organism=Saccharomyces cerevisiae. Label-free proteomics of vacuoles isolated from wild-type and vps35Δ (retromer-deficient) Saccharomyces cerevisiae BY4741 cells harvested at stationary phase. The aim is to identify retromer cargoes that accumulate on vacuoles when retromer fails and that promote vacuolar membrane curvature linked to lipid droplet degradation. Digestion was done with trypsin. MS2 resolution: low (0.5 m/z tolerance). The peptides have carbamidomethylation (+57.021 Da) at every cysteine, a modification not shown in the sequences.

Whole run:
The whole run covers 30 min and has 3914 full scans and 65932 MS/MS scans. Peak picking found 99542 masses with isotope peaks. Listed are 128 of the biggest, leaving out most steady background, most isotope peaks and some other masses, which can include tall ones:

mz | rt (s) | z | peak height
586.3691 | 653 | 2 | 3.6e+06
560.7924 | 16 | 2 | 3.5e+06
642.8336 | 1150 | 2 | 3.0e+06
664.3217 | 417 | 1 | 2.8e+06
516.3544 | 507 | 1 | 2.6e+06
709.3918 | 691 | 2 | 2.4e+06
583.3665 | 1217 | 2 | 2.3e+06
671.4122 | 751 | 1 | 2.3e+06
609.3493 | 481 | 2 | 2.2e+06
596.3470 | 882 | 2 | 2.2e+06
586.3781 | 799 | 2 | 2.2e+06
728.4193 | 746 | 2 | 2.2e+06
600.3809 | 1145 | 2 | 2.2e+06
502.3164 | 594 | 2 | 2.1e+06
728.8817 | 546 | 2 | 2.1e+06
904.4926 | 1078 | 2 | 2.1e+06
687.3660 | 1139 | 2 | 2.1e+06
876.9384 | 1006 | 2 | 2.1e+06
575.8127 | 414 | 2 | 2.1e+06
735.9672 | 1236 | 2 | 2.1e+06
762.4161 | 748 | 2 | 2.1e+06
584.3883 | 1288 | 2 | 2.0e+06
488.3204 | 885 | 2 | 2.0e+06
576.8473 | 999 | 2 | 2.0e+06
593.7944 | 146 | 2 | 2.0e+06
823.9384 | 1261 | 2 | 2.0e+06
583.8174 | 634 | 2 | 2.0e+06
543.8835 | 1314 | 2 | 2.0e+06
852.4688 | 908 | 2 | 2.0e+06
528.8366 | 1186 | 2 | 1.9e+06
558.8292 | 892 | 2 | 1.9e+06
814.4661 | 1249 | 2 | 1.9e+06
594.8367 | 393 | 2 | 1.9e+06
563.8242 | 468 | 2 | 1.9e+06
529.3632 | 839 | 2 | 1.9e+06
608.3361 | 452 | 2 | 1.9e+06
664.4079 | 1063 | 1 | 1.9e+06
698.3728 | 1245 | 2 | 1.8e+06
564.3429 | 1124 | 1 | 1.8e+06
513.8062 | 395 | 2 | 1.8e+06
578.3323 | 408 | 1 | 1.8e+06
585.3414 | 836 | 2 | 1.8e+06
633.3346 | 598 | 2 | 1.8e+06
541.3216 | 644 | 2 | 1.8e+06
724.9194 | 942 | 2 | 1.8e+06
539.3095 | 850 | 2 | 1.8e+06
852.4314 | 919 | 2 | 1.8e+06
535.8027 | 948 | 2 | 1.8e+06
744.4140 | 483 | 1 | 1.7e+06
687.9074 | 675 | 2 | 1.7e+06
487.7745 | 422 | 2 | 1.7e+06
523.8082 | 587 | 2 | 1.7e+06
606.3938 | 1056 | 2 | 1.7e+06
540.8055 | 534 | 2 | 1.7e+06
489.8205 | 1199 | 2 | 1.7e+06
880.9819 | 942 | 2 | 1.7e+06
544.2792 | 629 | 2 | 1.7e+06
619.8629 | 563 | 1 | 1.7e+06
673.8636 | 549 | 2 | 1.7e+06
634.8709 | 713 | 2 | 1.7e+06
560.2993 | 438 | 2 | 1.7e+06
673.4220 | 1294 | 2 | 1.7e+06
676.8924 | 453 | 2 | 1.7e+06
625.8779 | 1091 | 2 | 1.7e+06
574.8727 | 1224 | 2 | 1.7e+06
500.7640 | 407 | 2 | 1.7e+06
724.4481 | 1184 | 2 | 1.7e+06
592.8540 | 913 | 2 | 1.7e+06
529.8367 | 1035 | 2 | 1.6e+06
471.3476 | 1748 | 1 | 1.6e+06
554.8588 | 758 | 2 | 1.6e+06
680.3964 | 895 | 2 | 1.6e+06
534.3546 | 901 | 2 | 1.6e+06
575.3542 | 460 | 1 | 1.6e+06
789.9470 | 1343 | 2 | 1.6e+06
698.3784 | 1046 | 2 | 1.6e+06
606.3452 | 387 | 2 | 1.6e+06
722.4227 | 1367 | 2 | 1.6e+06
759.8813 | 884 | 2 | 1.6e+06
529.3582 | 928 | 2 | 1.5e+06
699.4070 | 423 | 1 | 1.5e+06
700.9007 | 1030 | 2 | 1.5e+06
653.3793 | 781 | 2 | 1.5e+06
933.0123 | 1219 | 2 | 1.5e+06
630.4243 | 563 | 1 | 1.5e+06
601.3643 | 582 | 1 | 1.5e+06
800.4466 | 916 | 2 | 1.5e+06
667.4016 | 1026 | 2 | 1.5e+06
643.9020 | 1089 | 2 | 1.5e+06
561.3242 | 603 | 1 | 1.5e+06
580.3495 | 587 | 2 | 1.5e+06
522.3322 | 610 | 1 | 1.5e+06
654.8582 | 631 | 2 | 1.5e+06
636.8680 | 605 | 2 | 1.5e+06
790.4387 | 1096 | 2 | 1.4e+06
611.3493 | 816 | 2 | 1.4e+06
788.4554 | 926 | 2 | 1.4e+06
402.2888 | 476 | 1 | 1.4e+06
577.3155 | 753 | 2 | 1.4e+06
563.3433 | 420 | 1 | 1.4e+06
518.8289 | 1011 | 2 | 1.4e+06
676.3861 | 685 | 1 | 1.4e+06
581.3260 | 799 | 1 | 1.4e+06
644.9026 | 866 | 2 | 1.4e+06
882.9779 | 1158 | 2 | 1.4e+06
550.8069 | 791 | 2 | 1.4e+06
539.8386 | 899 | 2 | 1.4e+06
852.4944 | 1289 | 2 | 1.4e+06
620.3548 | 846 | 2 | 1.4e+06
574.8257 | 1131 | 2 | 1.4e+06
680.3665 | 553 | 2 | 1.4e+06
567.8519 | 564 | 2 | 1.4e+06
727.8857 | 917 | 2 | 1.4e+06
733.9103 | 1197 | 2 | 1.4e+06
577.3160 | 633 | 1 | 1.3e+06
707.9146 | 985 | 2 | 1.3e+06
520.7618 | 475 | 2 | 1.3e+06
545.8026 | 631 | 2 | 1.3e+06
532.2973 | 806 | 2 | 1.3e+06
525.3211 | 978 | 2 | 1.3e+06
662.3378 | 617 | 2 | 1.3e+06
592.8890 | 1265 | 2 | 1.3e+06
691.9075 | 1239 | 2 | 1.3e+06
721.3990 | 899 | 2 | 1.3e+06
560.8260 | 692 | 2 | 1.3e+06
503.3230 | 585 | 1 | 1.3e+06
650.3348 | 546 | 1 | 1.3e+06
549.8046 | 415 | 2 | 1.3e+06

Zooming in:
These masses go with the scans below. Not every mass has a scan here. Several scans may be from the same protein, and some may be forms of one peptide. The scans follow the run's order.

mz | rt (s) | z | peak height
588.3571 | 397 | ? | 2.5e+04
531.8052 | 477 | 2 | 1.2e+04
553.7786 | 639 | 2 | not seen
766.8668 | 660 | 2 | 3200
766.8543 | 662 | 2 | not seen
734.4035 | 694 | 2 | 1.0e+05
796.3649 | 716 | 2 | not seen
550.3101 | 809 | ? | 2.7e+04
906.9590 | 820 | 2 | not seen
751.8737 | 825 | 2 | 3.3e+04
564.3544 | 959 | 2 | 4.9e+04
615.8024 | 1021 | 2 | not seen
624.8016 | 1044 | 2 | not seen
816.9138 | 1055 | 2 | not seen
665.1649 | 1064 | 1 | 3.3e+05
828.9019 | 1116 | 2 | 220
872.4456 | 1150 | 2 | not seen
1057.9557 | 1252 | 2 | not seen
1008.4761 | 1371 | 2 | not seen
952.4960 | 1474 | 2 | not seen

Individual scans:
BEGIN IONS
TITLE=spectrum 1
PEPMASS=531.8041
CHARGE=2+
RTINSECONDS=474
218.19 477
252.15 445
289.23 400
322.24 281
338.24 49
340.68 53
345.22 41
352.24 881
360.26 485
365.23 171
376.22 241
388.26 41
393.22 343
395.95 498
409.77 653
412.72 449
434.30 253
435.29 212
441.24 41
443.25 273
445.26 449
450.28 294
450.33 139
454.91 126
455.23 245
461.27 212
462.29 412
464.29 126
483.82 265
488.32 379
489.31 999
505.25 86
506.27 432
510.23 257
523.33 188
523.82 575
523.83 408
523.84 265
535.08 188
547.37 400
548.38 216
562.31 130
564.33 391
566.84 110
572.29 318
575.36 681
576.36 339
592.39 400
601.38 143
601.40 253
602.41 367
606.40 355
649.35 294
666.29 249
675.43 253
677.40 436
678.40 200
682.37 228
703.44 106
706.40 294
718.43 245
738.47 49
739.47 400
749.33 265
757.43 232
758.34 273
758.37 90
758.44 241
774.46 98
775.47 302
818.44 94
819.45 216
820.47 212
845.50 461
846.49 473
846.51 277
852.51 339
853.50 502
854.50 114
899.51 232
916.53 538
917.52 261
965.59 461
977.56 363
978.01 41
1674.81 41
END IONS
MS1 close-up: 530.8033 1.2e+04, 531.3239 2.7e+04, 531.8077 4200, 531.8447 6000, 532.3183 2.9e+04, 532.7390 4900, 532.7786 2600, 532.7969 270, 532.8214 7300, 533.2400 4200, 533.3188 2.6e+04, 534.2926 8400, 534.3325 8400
Best candidate: PLNHLQAAAK - 99%
From: Peroxisomal membrane protein PMP27 (PEX11, Q12462)
Fragment matches: 218.19 (y2+); 289.23 (y3+); 352.24 (b6++); 360.26 (y4+); 434.30 (a4+); 445.26 (b4-NH3+); 462.29 (b4+); 488.32 (y5+); 575.36 (b5+); 576.36 (b5+ M+1); 601.40 (y6+); 675.43 (a6+); 703.44 (b6+); 738.47 (y7+); 757.43 (b7-NH3+); 774.46 (b7+); 845.50 (b8+); 852.51 (y8+); 899.51 (b9-NH3+); 916.53 (b9+); 917.52 (b9+ M+1); 965.59 (y9+)

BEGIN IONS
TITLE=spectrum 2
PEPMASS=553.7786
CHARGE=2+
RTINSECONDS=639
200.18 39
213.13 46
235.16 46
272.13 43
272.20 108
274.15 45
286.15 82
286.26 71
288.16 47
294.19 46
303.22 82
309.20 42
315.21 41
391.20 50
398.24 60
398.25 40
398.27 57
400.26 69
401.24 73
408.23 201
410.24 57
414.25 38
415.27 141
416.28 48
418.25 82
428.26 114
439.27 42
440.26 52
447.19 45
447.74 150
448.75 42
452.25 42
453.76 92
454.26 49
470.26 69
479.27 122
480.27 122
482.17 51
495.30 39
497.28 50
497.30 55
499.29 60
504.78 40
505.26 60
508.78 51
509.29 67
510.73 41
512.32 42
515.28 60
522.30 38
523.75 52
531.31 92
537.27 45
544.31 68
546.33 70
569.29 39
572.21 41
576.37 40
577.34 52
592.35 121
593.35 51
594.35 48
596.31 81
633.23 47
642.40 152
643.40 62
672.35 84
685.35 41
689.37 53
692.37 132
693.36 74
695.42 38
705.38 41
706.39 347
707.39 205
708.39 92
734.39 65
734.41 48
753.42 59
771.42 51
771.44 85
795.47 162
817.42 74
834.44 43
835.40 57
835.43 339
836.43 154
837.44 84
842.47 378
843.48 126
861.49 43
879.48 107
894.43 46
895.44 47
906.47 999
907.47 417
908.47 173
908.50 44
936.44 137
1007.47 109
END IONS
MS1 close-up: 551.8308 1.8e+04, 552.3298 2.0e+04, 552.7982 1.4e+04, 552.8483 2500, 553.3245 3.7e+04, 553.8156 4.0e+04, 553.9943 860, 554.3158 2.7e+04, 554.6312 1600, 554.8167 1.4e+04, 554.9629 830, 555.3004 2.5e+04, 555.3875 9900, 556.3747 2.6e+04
Best candidate: SIAENLANM[+15.9949]K - 99%
From: Uncharacterized SVF1-like protein YLR225C (YLR225C, Q05948)
Fragment matches: 272.20 (b3+); 294.19 (y2+); 391.20 (y3-NH3+); 401.24 (b4+); 408.23 (y3+); 418.25 (y7++); 453.76 (y8++); 479.27 (y4+); 497.30 (b5-H2O+); 515.28 (b5+); 592.35 (y5+); 593.35 (y5+ M+1); 689.37 (y6-NH3+); 706.39 (y6+); 707.39 (y6+ M+1); 795.47 (b8-H2O+); 817.42 (y7-H2O+); 835.43 (y7+); 836.43 (y7+ M+1); 906.47 (y8+); 907.47 (y8+ M+1)

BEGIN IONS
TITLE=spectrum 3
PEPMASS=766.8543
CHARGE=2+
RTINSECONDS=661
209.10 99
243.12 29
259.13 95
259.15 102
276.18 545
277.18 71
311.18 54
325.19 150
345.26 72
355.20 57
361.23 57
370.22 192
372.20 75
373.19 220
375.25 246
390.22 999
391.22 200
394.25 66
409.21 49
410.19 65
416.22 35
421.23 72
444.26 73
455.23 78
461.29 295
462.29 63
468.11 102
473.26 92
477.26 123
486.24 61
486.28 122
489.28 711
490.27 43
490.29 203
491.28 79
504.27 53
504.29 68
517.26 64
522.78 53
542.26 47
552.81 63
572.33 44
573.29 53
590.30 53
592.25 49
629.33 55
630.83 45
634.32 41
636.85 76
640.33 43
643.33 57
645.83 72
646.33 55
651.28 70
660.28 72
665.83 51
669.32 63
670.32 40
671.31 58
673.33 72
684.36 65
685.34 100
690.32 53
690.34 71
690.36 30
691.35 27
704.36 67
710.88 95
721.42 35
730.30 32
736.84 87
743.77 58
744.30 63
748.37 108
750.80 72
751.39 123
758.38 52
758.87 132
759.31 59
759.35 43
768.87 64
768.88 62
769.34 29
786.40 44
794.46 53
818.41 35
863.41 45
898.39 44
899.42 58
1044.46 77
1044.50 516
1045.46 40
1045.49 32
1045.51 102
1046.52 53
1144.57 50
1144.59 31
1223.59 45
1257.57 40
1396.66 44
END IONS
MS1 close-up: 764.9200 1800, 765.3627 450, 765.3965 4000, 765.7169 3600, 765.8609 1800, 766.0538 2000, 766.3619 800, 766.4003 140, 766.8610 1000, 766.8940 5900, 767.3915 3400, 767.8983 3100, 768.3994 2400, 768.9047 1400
Best candidate: FQNVPEQGEEPMK - 98%
From: Nucleoporin NUP60 (NUP60, P39705)
Fragment matches: 259.15 (b2-NH3+); 276.18 (b2+); 372.20 (b3-H2O+); 373.19 (b3-NH3+); 375.25 (y3+); 390.22 (b3+); 391.22 (b3+ M+1); 461.29 (a4+); 486.28 (y4-H2O+); 489.28 (b4+); 490.27 (b4+ M+1); 504.29 (y4+); 522.78 (y9++); 572.33 (y10++); 673.33 (y6-NH3+); 690.34 (y6+); 818.41 (y7+); 1044.50 (y9+); 1045.46 (y9+ M+1); 1257.57 (y11+)

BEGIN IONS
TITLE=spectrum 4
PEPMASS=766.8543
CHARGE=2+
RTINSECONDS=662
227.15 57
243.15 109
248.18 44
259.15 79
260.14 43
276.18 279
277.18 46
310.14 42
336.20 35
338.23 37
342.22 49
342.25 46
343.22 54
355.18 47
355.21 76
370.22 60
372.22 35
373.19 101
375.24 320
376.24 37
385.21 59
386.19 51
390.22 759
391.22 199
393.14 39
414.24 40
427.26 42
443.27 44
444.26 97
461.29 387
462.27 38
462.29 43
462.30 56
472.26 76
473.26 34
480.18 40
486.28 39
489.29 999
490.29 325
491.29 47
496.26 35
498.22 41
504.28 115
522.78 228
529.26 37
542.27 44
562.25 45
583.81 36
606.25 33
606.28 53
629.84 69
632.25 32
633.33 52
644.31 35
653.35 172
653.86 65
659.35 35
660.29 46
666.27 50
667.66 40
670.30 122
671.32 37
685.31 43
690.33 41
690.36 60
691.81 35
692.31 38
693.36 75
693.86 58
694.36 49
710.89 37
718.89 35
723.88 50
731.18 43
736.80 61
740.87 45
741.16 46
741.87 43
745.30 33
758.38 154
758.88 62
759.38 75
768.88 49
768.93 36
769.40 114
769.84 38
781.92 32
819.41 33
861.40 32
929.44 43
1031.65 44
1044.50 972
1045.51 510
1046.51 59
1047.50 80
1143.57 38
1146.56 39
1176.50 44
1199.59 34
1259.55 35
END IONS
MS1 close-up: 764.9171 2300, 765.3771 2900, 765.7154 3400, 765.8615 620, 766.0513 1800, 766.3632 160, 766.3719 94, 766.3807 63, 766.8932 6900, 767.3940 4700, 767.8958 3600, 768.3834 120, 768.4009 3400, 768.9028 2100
The same precursor as scan 3 and at about the same time. Recurring here: scan 3's b2+, b3+, b4+, y3+, y4+, y6+, y9+ and y9++.
Best candidate: FQNVPEQGEEPMK - 99%
From: Nucleoporin NUP60 (NUP60, P39705)
Fragment matches: 248.18 (a2+); 259.15 (b2-NH3+); 276.18 (b2+); 372.22 (b3-H2O+); 373.19 (b3-NH3+); 375.24 (y3+); 376.24 (y3+ M+1); 390.22 (b3+); 391.22 (b3+ M+1); 461.29 (a4+); 472.26 (b4-NH3+); 486.28 (y4-H2O+); 489.29 (b4+); 490.29 (b4+ M+1); 504.28 (y4+); 522.78 (y9++); 633.33 (y5+); 690.36 (y6+); 929.44 (y8-H2O+); 1044.50 (y9+); 1045.51 (y9+ M+1); 1143.57 (y10+)

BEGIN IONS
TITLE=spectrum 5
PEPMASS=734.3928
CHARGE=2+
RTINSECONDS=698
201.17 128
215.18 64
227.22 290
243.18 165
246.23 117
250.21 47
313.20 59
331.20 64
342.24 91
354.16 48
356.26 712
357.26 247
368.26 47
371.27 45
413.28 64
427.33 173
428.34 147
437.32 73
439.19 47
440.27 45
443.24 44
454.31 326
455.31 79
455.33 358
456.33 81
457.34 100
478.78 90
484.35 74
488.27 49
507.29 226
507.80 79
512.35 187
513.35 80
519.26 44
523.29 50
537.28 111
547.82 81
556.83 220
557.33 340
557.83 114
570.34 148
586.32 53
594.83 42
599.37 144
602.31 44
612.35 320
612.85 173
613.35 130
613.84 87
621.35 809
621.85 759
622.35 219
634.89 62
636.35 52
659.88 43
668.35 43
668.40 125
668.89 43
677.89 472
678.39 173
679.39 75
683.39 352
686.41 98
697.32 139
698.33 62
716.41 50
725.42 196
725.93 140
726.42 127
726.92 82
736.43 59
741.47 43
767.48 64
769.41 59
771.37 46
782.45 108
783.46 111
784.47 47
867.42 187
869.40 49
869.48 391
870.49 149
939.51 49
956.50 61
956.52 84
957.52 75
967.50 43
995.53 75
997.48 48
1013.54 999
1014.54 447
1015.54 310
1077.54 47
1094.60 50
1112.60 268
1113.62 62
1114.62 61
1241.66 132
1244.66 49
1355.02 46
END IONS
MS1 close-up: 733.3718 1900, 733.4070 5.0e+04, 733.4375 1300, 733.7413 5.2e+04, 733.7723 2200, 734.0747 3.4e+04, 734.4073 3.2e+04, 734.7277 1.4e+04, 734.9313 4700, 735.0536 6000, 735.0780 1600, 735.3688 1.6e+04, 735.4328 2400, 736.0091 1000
Best candidate: ILEVGSSVNDHAVK - 99%
From: Uncharacterized SVF1-like protein YLR225C (YLR225C, Q05948)
Fragment matches: 227.22 (b2+); 246.23 (y2+); 356.26 (b3+); 357.26 (b3+ M+1); 427.33 (a4+); 454.31 (y4+); 455.33 (b4+); 456.33 (b4+ M+1); 478.78 (y9++); 484.35 (a5+); 507.29 (y10++); 512.35 (b5+); 513.35 (b5+ M+1); 547.82 (y11-H2O++); 556.83 (y11++); 599.37 (b6+); 621.35 (y12++); 668.40 (b7-H2O+); 677.89 (y13++); 683.39 (y6+); 686.41 (b7+); 725.42 (prec-H2O++); 767.48 (b8-H2O+); 782.45 (y7+); 869.48 (y8+); 870.49 (y8+ M+1); 939.51 (y9-NH3+); 956.52 (y9+); 995.53 (y10-H2O+); 997.48 (b10-NH3+); 1013.54 (y10+); 1094.60 (y11-H2O+); 1112.60 (y11+); 1113.62 (y11+ M+1); 1241.66 (y12+)

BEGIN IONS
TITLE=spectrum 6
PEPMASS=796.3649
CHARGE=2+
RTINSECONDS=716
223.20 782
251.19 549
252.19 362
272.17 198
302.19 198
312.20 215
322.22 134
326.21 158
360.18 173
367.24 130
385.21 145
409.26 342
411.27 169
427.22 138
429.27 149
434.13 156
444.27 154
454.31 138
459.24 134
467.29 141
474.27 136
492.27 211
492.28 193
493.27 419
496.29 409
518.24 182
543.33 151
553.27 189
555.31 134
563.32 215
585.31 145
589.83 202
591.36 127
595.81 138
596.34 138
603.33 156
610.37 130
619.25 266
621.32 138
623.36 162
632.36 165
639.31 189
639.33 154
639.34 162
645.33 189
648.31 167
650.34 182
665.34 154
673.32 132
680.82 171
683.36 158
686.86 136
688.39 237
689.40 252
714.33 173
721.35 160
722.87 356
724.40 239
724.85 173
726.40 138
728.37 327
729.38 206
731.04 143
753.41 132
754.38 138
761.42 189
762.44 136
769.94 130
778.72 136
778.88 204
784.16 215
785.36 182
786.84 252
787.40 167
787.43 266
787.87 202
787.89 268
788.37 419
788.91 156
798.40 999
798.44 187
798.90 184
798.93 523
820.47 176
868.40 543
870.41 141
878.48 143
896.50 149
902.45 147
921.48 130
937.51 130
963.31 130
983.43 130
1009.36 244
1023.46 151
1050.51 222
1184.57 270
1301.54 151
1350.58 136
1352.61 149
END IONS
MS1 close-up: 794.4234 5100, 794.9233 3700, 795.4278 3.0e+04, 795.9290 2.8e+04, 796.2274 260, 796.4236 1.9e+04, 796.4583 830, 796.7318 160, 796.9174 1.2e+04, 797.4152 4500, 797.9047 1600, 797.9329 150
Best candidate: HISASIDNDFSEEK - 99%
From: Nucleoporin NUP60 (NUP60, P39705)
Fragment matches: 223.20 (a2+); 251.19 (b2+); 409.26 (b4+); 474.27 (y4-H2O+); 492.27 (y4+); 496.29 (b5+); 591.36 (b6-H2O+); 621.32 (y5-H2O+); 639.31 (y5+); 724.40 (b7+); 754.38 (y6+); 787.43 (prec-H2O++); 820.47 (b8-H2O+); 868.40 (y7+); 983.43 (y8+)

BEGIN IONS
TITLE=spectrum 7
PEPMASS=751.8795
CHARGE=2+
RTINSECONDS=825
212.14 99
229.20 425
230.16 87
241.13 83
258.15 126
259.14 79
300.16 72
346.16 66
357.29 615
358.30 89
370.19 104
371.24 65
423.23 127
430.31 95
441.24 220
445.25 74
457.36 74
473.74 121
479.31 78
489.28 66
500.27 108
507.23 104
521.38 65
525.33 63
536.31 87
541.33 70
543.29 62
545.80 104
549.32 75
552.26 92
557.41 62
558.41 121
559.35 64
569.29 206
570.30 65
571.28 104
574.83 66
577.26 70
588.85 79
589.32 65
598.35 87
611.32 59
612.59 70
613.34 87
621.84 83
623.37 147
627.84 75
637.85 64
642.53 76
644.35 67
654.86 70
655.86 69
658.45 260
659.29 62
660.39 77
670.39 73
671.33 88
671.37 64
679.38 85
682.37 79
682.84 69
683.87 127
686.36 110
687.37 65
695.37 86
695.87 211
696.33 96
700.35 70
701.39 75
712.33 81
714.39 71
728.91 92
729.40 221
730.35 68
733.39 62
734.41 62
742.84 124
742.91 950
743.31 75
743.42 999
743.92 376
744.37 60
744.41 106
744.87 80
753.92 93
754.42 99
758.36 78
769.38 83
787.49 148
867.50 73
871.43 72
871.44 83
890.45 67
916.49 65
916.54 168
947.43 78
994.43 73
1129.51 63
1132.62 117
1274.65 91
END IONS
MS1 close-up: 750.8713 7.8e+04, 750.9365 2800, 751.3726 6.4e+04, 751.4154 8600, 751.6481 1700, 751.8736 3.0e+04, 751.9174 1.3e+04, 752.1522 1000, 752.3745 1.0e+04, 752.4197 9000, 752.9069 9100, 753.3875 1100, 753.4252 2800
Best candidate: QEISEEETTVKPL - 99%
From: Nucleoporin NUP60 (NUP60, P39705)
Fragment matches: 212.14 (y2-NH3+); 229.20 (y2+); 241.13 (b2-NH3+); 258.15 (b2+); 357.29 (y3+); 358.30 (y3+ M+1); 371.24 (b3+); 430.31 (a4+); 441.24 (b4-NH3+); 557.41 (y5+); 569.29 (b5-H2O+); 623.37 (y11++); 658.45 (y6+); 659.29 (y6+ M+1); 686.36 (b12++); 742.91 (prec-H2O++); 787.49 (y7+); 916.54 (y8+); 1129.51 (b10-NH3+); 1132.62 (y10+); 1274.65 (b11+)

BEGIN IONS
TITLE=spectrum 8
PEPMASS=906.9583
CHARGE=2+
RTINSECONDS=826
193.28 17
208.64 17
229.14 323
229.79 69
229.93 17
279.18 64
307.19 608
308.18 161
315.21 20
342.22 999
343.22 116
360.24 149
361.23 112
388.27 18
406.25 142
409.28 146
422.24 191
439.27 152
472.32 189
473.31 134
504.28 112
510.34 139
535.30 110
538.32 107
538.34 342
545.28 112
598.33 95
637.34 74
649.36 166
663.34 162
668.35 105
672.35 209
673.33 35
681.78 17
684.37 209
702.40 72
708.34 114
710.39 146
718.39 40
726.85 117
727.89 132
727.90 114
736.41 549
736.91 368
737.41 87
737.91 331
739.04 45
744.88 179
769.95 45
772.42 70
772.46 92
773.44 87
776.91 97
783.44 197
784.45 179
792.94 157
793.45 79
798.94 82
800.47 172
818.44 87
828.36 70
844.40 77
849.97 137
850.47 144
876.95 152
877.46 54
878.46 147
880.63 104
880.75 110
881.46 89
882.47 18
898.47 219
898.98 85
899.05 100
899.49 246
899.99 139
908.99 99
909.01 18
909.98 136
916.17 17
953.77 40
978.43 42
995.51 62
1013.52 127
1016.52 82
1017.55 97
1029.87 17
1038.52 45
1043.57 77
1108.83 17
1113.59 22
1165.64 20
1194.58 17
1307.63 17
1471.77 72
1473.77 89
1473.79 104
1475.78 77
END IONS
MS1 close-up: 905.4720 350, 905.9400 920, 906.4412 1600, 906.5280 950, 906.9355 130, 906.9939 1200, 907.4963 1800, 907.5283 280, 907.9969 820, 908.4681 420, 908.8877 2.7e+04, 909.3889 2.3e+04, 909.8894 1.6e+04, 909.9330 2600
Best candidate: NNLPVYVNQVHEVCK - 99%
From: DASH complex subunit DUO1 (DUO1, P53168)
Fragment matches: 229.14 (b2+); 307.19 (y2+); 342.22 (b3+); 388.27 (y3-H2O+); 406.25 (y3+); 422.24 (b4-NH3+); 439.27 (b4+); 510.34 (a5+); 535.30 (y4+); 538.34 (b5+); 672.35 (y5+); 684.37 (b6-NH3+); 736.41 (y12++); 772.46 (a7+); 783.44 (b7-NH3+); 792.94 (y13++); 800.47 (b7+); 849.97 (y14++); 899.49 (y7+); 995.51 (y8-H2O+); 1013.52 (y8+); 1113.59 (a10+); 1471.77 (y12+)

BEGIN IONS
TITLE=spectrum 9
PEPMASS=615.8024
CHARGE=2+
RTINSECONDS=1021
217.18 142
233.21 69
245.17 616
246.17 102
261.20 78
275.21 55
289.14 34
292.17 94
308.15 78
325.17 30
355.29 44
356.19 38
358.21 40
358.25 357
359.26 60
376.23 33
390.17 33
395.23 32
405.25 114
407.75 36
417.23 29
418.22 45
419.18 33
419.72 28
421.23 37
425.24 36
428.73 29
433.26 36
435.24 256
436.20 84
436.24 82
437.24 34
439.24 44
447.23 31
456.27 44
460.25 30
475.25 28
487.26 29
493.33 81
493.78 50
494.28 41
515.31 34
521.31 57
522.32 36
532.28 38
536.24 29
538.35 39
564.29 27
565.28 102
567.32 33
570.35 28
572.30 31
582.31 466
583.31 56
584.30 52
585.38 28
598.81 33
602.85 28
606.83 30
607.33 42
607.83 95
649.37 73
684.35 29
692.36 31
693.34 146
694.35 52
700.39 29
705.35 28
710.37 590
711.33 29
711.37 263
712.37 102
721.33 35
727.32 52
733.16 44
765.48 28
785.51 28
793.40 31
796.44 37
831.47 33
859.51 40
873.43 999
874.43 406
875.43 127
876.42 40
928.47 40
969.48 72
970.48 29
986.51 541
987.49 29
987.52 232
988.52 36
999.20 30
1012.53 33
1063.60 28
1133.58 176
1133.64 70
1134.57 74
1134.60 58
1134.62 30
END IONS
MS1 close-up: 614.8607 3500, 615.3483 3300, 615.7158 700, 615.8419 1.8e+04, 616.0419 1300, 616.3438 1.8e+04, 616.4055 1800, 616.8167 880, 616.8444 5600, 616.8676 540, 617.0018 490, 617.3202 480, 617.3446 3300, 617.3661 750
Best candidate: PFIYQFCQK - 99%
From: Uncharacterized SVF1-like protein YLR225C (YLR225C, Q05948)
Fragment matches: 217.18 (a2+); 245.17 (b2+); 275.21 (y2+); 358.25 (b3+); 359.26 (b3+ M+1); 417.23 (y3-H2O+); 418.22 (y3-NH3+); 435.24 (y3+); 436.20 (y3+ M+1); 493.33 (a4+); 521.31 (b4+); 565.28 (y4-NH3+); 582.31 (y4+); 583.31 (y4+ M+1); 649.37 (b5+); 693.34 (y5-NH3+); 694.35 (y5-NH3+ M+1); 710.37 (y5+); 711.33 (y5+ M+1); 796.44 (b6+); 873.43 (y6+); 874.43 (y6+ M+1); 969.48 (y7-NH3+); 970.48 (y7-NH3+ M+1); 986.51 (y7+); 987.49 (y7+ M+1); 1133.58 (y8+)

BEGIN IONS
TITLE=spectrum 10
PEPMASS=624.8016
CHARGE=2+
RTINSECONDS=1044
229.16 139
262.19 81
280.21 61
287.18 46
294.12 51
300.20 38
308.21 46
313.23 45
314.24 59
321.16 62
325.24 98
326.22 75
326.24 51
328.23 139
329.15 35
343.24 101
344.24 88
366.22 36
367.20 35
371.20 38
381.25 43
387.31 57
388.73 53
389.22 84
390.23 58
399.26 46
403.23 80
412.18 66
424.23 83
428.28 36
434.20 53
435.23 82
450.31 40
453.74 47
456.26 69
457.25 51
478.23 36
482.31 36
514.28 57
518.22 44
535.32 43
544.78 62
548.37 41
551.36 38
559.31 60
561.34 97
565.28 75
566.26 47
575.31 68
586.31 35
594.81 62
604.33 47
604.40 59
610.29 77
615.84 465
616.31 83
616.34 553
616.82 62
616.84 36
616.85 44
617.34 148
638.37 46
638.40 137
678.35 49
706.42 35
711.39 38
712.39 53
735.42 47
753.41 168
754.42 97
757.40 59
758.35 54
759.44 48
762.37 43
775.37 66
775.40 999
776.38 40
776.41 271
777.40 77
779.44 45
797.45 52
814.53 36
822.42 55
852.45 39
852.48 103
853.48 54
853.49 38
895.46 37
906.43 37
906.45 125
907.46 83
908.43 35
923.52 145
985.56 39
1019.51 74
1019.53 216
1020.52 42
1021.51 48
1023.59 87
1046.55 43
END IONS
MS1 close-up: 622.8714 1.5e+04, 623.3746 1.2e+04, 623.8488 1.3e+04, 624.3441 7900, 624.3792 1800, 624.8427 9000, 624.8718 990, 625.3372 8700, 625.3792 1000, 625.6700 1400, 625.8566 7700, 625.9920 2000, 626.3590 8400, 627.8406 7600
Best candidate: QTIMPLMGDDK - 90%
From: FAD-linked sulfhydryl oxidase ERV2 (ERV2, Q12284)
Fragment matches: 262.19 (y2+); 325.24 (b3-H2O+); 343.24 (b3+); 434.20 (y4+); 456.26 (b4-H2O+); 565.28 (y5+); 615.84 (prec-H2O++); 678.35 (y6+); 757.40 (y7-H2O+); 775.40 (y7+); 776.38 (y7+ M+1); 797.45 (b7-H2O+); 906.45 (y8+); 907.46 (y8+ M+1); 1019.53 (y9+); 1020.52 (y9+ M+1)

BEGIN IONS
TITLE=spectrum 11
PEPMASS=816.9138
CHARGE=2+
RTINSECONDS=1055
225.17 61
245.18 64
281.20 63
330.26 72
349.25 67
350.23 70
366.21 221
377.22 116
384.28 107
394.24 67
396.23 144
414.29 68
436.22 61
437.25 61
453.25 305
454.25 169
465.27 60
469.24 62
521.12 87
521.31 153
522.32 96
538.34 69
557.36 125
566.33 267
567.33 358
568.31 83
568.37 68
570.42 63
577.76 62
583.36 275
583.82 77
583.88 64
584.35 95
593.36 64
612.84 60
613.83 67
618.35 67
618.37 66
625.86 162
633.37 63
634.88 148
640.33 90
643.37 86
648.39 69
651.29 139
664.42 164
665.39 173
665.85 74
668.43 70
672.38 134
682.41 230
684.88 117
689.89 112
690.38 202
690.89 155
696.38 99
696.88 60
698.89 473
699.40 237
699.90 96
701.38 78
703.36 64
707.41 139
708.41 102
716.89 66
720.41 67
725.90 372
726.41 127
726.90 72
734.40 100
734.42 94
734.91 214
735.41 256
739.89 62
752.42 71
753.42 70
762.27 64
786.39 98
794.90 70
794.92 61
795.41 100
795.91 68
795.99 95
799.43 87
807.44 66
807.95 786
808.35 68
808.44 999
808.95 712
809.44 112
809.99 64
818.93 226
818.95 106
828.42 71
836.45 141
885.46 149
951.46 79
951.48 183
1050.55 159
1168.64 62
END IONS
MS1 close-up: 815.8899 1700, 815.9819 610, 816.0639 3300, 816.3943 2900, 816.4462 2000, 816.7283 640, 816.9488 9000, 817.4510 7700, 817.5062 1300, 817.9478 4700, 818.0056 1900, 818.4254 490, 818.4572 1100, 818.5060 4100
Best candidate: QLGNGLVDENKVEAF - 99%
From: Nucleoporin NUP60 (NUP60, P39705)
Fragment matches: 225.17 (b2-NH3+); 281.20 (b3-H2O+); 366.21 (y3+); 396.23 (b4-NH3+); 453.25 (b5-NH3+); 465.27 (y4+); 566.33 (b6-NH3+); 583.36 (b6+); 593.36 (y5+); 664.42 (b7-H2O+); 665.39 (b7-NH3+); 682.41 (b7+); 690.38 (y6-NH3+); 696.38 (y13++); 698.89 (b13++); 707.41 (y6+); 807.95 (prec-H2O++); 836.45 (y7+); 951.48 (y8+); 1050.55 (y9+); 1168.64 (b11+)

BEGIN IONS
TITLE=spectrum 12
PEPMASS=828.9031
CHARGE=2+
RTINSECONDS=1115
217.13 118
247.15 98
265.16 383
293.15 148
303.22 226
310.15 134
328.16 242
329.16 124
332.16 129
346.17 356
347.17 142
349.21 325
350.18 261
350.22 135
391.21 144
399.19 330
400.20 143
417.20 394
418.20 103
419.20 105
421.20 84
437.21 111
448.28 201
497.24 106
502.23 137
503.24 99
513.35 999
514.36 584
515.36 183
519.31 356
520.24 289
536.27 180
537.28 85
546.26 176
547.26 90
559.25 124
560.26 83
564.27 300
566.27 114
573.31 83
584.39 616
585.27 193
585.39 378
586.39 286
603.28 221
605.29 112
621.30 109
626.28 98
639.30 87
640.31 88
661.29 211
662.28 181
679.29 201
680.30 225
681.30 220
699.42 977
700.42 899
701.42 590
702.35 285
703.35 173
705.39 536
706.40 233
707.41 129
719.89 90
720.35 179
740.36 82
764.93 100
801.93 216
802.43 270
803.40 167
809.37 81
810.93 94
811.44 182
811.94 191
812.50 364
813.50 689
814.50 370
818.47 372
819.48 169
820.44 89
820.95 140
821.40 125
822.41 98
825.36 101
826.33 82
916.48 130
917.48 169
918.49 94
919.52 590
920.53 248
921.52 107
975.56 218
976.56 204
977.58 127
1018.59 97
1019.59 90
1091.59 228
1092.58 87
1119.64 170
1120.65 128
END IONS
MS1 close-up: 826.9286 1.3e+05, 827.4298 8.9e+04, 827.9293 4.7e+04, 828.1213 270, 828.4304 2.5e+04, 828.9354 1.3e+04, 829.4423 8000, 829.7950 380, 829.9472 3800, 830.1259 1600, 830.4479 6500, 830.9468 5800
Best candidate: EYGSTTVTIWAVSDK - 90%
From: Uncharacterized SVF1-like protein YLR225C (YLR225C, Q05948)
Fragment matches: 265.16 (a2+); 293.15 (b2+); 332.16 (b3-H2O+ or y3-NH3+); 349.21 (y3+); 350.18 (b3+); 419.20 (b4-H2O+); 437.21 (b4+); 448.28 (y4+); 502.23 (y5-NH3+); 519.31 (y5+); 621.30 (b6-H2O+); 639.30 (b6+); 705.39 (y6+); 706.40 (y6+ M+1); 720.35 (b7-H2O+); 818.47 (y7+); 819.48 (y7+ M+1); 821.40 (b8-H2O+); 919.52 (y8+); 920.53 (y8+ M+1); 1018.59 (y9+); 1119.64 (y10+); 1120.65 (y10+ M+1)

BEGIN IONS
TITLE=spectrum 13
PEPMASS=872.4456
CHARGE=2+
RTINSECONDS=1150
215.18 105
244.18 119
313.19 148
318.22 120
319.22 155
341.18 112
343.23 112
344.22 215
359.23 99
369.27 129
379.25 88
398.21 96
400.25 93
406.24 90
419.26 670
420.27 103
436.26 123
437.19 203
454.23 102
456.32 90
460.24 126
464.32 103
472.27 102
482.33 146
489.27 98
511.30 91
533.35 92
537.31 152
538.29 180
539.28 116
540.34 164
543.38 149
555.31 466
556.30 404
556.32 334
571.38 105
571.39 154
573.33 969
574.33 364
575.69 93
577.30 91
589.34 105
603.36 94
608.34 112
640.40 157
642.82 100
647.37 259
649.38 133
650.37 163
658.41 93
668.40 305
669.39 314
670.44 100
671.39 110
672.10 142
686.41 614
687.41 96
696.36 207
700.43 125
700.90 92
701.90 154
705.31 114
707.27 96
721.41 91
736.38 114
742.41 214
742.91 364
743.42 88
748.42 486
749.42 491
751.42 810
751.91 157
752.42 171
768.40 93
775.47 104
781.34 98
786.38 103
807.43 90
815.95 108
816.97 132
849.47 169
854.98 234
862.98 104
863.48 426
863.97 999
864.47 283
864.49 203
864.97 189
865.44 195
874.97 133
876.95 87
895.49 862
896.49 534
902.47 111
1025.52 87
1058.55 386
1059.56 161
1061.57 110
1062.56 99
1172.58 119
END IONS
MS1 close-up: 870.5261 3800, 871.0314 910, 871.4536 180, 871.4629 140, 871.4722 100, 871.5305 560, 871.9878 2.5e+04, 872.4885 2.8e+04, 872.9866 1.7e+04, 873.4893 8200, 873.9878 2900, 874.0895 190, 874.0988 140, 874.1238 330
Best candidate: IETQTLYFTDLTNGK - 99%
From: Uncharacterized SVF1-like protein YLR225C (YLR225C, Q05948)
Fragment matches: 215.18 (a2+); 318.22 (y3+); 344.22 (b3+); 419.26 (y4+); 420.27 (y4+ M+1); 454.23 (b4-H2O+); 472.27 (b4+); 555.31 (b5-H2O+); 573.33 (b5+); 574.33 (b5+ M+1); 647.37 (y6+); 658.41 (a6+); 668.40 (b6-H2O+); 669.39 (b6-NH3+); 670.44 (b6-NH3+ M+1); 686.41 (b6+); 687.41 (b6+ M+1); 700.90 (y12++); 748.42 (y7+); 751.42 (y13++); 815.95 (y14++); 849.47 (b7+); 863.48 (prec-H2O++); 895.49 (y8+); 896.49 (y8+ M+1); 1058.55 (y9+); 1059.56 (y9+ M+1)

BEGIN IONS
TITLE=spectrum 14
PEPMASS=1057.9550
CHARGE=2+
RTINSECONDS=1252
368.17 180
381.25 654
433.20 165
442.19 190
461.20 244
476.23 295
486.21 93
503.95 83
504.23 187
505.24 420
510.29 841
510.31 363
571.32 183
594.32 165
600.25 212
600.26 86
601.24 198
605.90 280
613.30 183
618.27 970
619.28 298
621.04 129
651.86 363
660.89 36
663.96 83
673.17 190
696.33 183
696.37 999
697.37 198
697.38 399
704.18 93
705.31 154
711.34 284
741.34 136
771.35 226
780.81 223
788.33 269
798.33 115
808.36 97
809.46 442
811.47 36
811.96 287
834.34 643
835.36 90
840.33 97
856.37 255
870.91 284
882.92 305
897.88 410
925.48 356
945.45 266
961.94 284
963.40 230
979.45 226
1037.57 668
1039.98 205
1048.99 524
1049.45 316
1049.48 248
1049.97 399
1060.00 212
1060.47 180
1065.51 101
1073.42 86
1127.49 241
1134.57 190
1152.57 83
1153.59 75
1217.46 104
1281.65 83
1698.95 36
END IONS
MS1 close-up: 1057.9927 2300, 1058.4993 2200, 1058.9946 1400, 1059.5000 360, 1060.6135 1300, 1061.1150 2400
Best candidate: ASSEENSEEDIDIWESFK - 99%
From: Uncharacterized SVF1-like protein YLR225C (YLR225C, Q05948)
Fragment matches: 381.25 (y3+); 476.23 (a5+); 486.21 (b5-H2O+); 504.23 (b5+); 510.29 (y4+); 600.25 (b6-H2O+); 618.27 (b6+); 619.28 (b6+ M+1); 696.37 (y5+); 697.37 (y5+ M+1); 705.31 (b7+); 809.46 (y6+); 834.34 (b8+); 835.36 (b8+ M+1); 870.91 (y14++); 945.45 (b9-H2O+); 963.40 (b9+); 1037.57 (y8+); 1048.99 (prec-H2O++); 1060.47 (b10-H2O+); 1134.57 (y9-H2O+); 1152.57 (y9+); 1153.59 (y9+ M+1); 1281.65 (y10+)

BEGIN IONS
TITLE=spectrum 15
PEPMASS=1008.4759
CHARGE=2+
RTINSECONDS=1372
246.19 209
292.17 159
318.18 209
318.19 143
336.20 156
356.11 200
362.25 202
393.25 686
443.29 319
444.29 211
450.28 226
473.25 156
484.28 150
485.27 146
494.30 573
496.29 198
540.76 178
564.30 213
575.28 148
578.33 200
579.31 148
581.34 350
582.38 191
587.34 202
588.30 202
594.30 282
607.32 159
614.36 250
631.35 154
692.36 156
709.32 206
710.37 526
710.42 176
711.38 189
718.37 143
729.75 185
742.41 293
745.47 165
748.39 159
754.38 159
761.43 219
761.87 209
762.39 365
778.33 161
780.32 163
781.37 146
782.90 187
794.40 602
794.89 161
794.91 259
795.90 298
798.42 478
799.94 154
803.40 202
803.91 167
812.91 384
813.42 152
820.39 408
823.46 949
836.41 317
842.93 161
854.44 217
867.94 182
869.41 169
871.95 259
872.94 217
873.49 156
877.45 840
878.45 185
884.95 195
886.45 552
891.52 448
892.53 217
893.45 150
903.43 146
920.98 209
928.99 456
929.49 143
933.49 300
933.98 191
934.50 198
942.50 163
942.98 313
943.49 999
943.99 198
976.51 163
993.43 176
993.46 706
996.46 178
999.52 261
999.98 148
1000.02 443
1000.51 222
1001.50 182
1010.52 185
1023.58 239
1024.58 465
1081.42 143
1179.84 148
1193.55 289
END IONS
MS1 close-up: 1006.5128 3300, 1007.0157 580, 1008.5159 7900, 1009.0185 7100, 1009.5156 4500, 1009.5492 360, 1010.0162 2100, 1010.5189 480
Best candidate: SKFDDDEGVSIIESTFIN - 99%
From: Uncharacterized SVF1-like protein YLR225C (YLR225C, Q05948)
Fragment matches: 246.19 (y2+); 393.25 (y3+); 450.28 (a4+); 494.30 (y4+); 564.30 (y5-NH3+); 575.28 (b5-H2O+); 581.34 (y5+); 692.36 (y6-H2O+); 710.37 (y6+); 820.39 (b7-NH3+); 823.46 (y7+); 993.46 (b9+); 999.52 (prec-H2O++); 1023.58 (y9+); 1193.55 (b11+)

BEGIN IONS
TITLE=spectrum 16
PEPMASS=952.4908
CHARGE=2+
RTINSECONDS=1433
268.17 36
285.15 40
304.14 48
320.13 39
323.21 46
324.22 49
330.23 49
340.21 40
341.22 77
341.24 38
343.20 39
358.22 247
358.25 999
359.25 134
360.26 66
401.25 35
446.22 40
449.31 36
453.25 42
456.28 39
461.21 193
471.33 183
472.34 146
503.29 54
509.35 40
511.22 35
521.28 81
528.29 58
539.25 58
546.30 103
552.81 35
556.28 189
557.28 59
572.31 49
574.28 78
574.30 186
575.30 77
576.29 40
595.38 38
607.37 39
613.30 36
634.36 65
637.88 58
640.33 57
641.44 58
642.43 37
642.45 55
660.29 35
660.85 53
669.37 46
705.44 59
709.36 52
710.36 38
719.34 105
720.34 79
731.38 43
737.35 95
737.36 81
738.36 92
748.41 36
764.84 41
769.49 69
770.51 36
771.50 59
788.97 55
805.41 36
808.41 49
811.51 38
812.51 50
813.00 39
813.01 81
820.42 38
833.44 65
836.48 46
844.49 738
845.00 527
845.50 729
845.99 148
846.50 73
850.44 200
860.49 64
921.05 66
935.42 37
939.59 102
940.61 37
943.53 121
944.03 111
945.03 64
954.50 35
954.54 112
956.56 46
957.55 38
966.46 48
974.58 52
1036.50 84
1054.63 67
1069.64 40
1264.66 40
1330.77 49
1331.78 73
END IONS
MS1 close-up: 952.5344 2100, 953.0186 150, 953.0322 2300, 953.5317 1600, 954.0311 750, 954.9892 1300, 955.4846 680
Best candidate: DTPM[+15.9949]LYLDAVQGLIPNK - 99%
From: Uncharacterized SVF1-like protein YLR225C (YLR225C, Q05948)
Fragment matches: 340.21 (y3-H2O+); 341.22 (y3-NH3+); 358.25 (y3+); 359.25 (y3+ M+1); 461.21 (b4+); 471.33 (y4+); 546.30 (a5+); 556.28 (b5-H2O+); 574.30 (b5+); 575.30 (b5+ M+1); 641.44 (y6+); 709.36 (a6+); 719.34 (b6-H2O+); 737.35 (b6+); 769.49 (y7+); 770.51 (y7+ M+1); 844.49 (y15++); 850.44 (b7+); 939.59 (y9+); 940.61 (y9+ M+1); 943.53 (prec-H2O++); 1036.50 (b9+); 1054.63 (y10+); 1330.77 (y12+)

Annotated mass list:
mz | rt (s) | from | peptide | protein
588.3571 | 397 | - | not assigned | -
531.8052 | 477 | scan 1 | PLNHLQAAAK | PEX11
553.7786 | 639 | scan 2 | SIAENLANM[+15.9949]K | YLR225C
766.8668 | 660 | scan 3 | FQNVPEQGEEPMK | NUP60
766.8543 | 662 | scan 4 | FQNVPEQGEEPMK | NUP60
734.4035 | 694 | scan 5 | ILEVGSSVNDHAVK | YLR225C
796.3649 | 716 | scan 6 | HISASIDNDFSEEK | NUP60
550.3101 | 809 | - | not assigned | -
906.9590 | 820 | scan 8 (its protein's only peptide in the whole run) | NNLPVYVNQVHEVCK | DUO1 (rests on one peptide)
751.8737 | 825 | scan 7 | QEISEEETTVKPL | NUP60
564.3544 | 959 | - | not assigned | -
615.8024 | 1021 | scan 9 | PFIYQFCQK | YLR225C
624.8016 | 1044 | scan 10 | QTIMPLMGDDK | ERV2
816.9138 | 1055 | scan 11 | QLGNGLVDENKVEAF | NUP60
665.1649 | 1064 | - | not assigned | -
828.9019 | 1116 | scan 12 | EYGSTTVTIWAVSDK | YLR225C
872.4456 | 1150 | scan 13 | IETQTLYFTDLTNGK | YLR225C
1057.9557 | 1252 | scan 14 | ASSEENSEEDIDIWESFK | YLR225C
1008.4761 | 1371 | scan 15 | SKFDDDEGVSIIESTFIN | YLR225C
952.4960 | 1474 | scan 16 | DTPM[+15.9949]LYLDAVQGLIPNK | YLR225C

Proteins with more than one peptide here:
- Scans 2, 5, 9, 12, 13, 14, 15 and 16: 8 peptides of Uncharacterized SVF1-like protein YLR225C (YLR225C, Q05948). These scans cover residues 65-79, 107-124, 251-267, 294-308, 311-324 and 371-407 of its 407 residues.
- Scans 3, 4, 6, 7 and 11: 4 peptides of Nucleoporin NUP60 (NUP60, P39705). These scans cover residues 319-344, 492-505 and 519-533 of its 539 residues.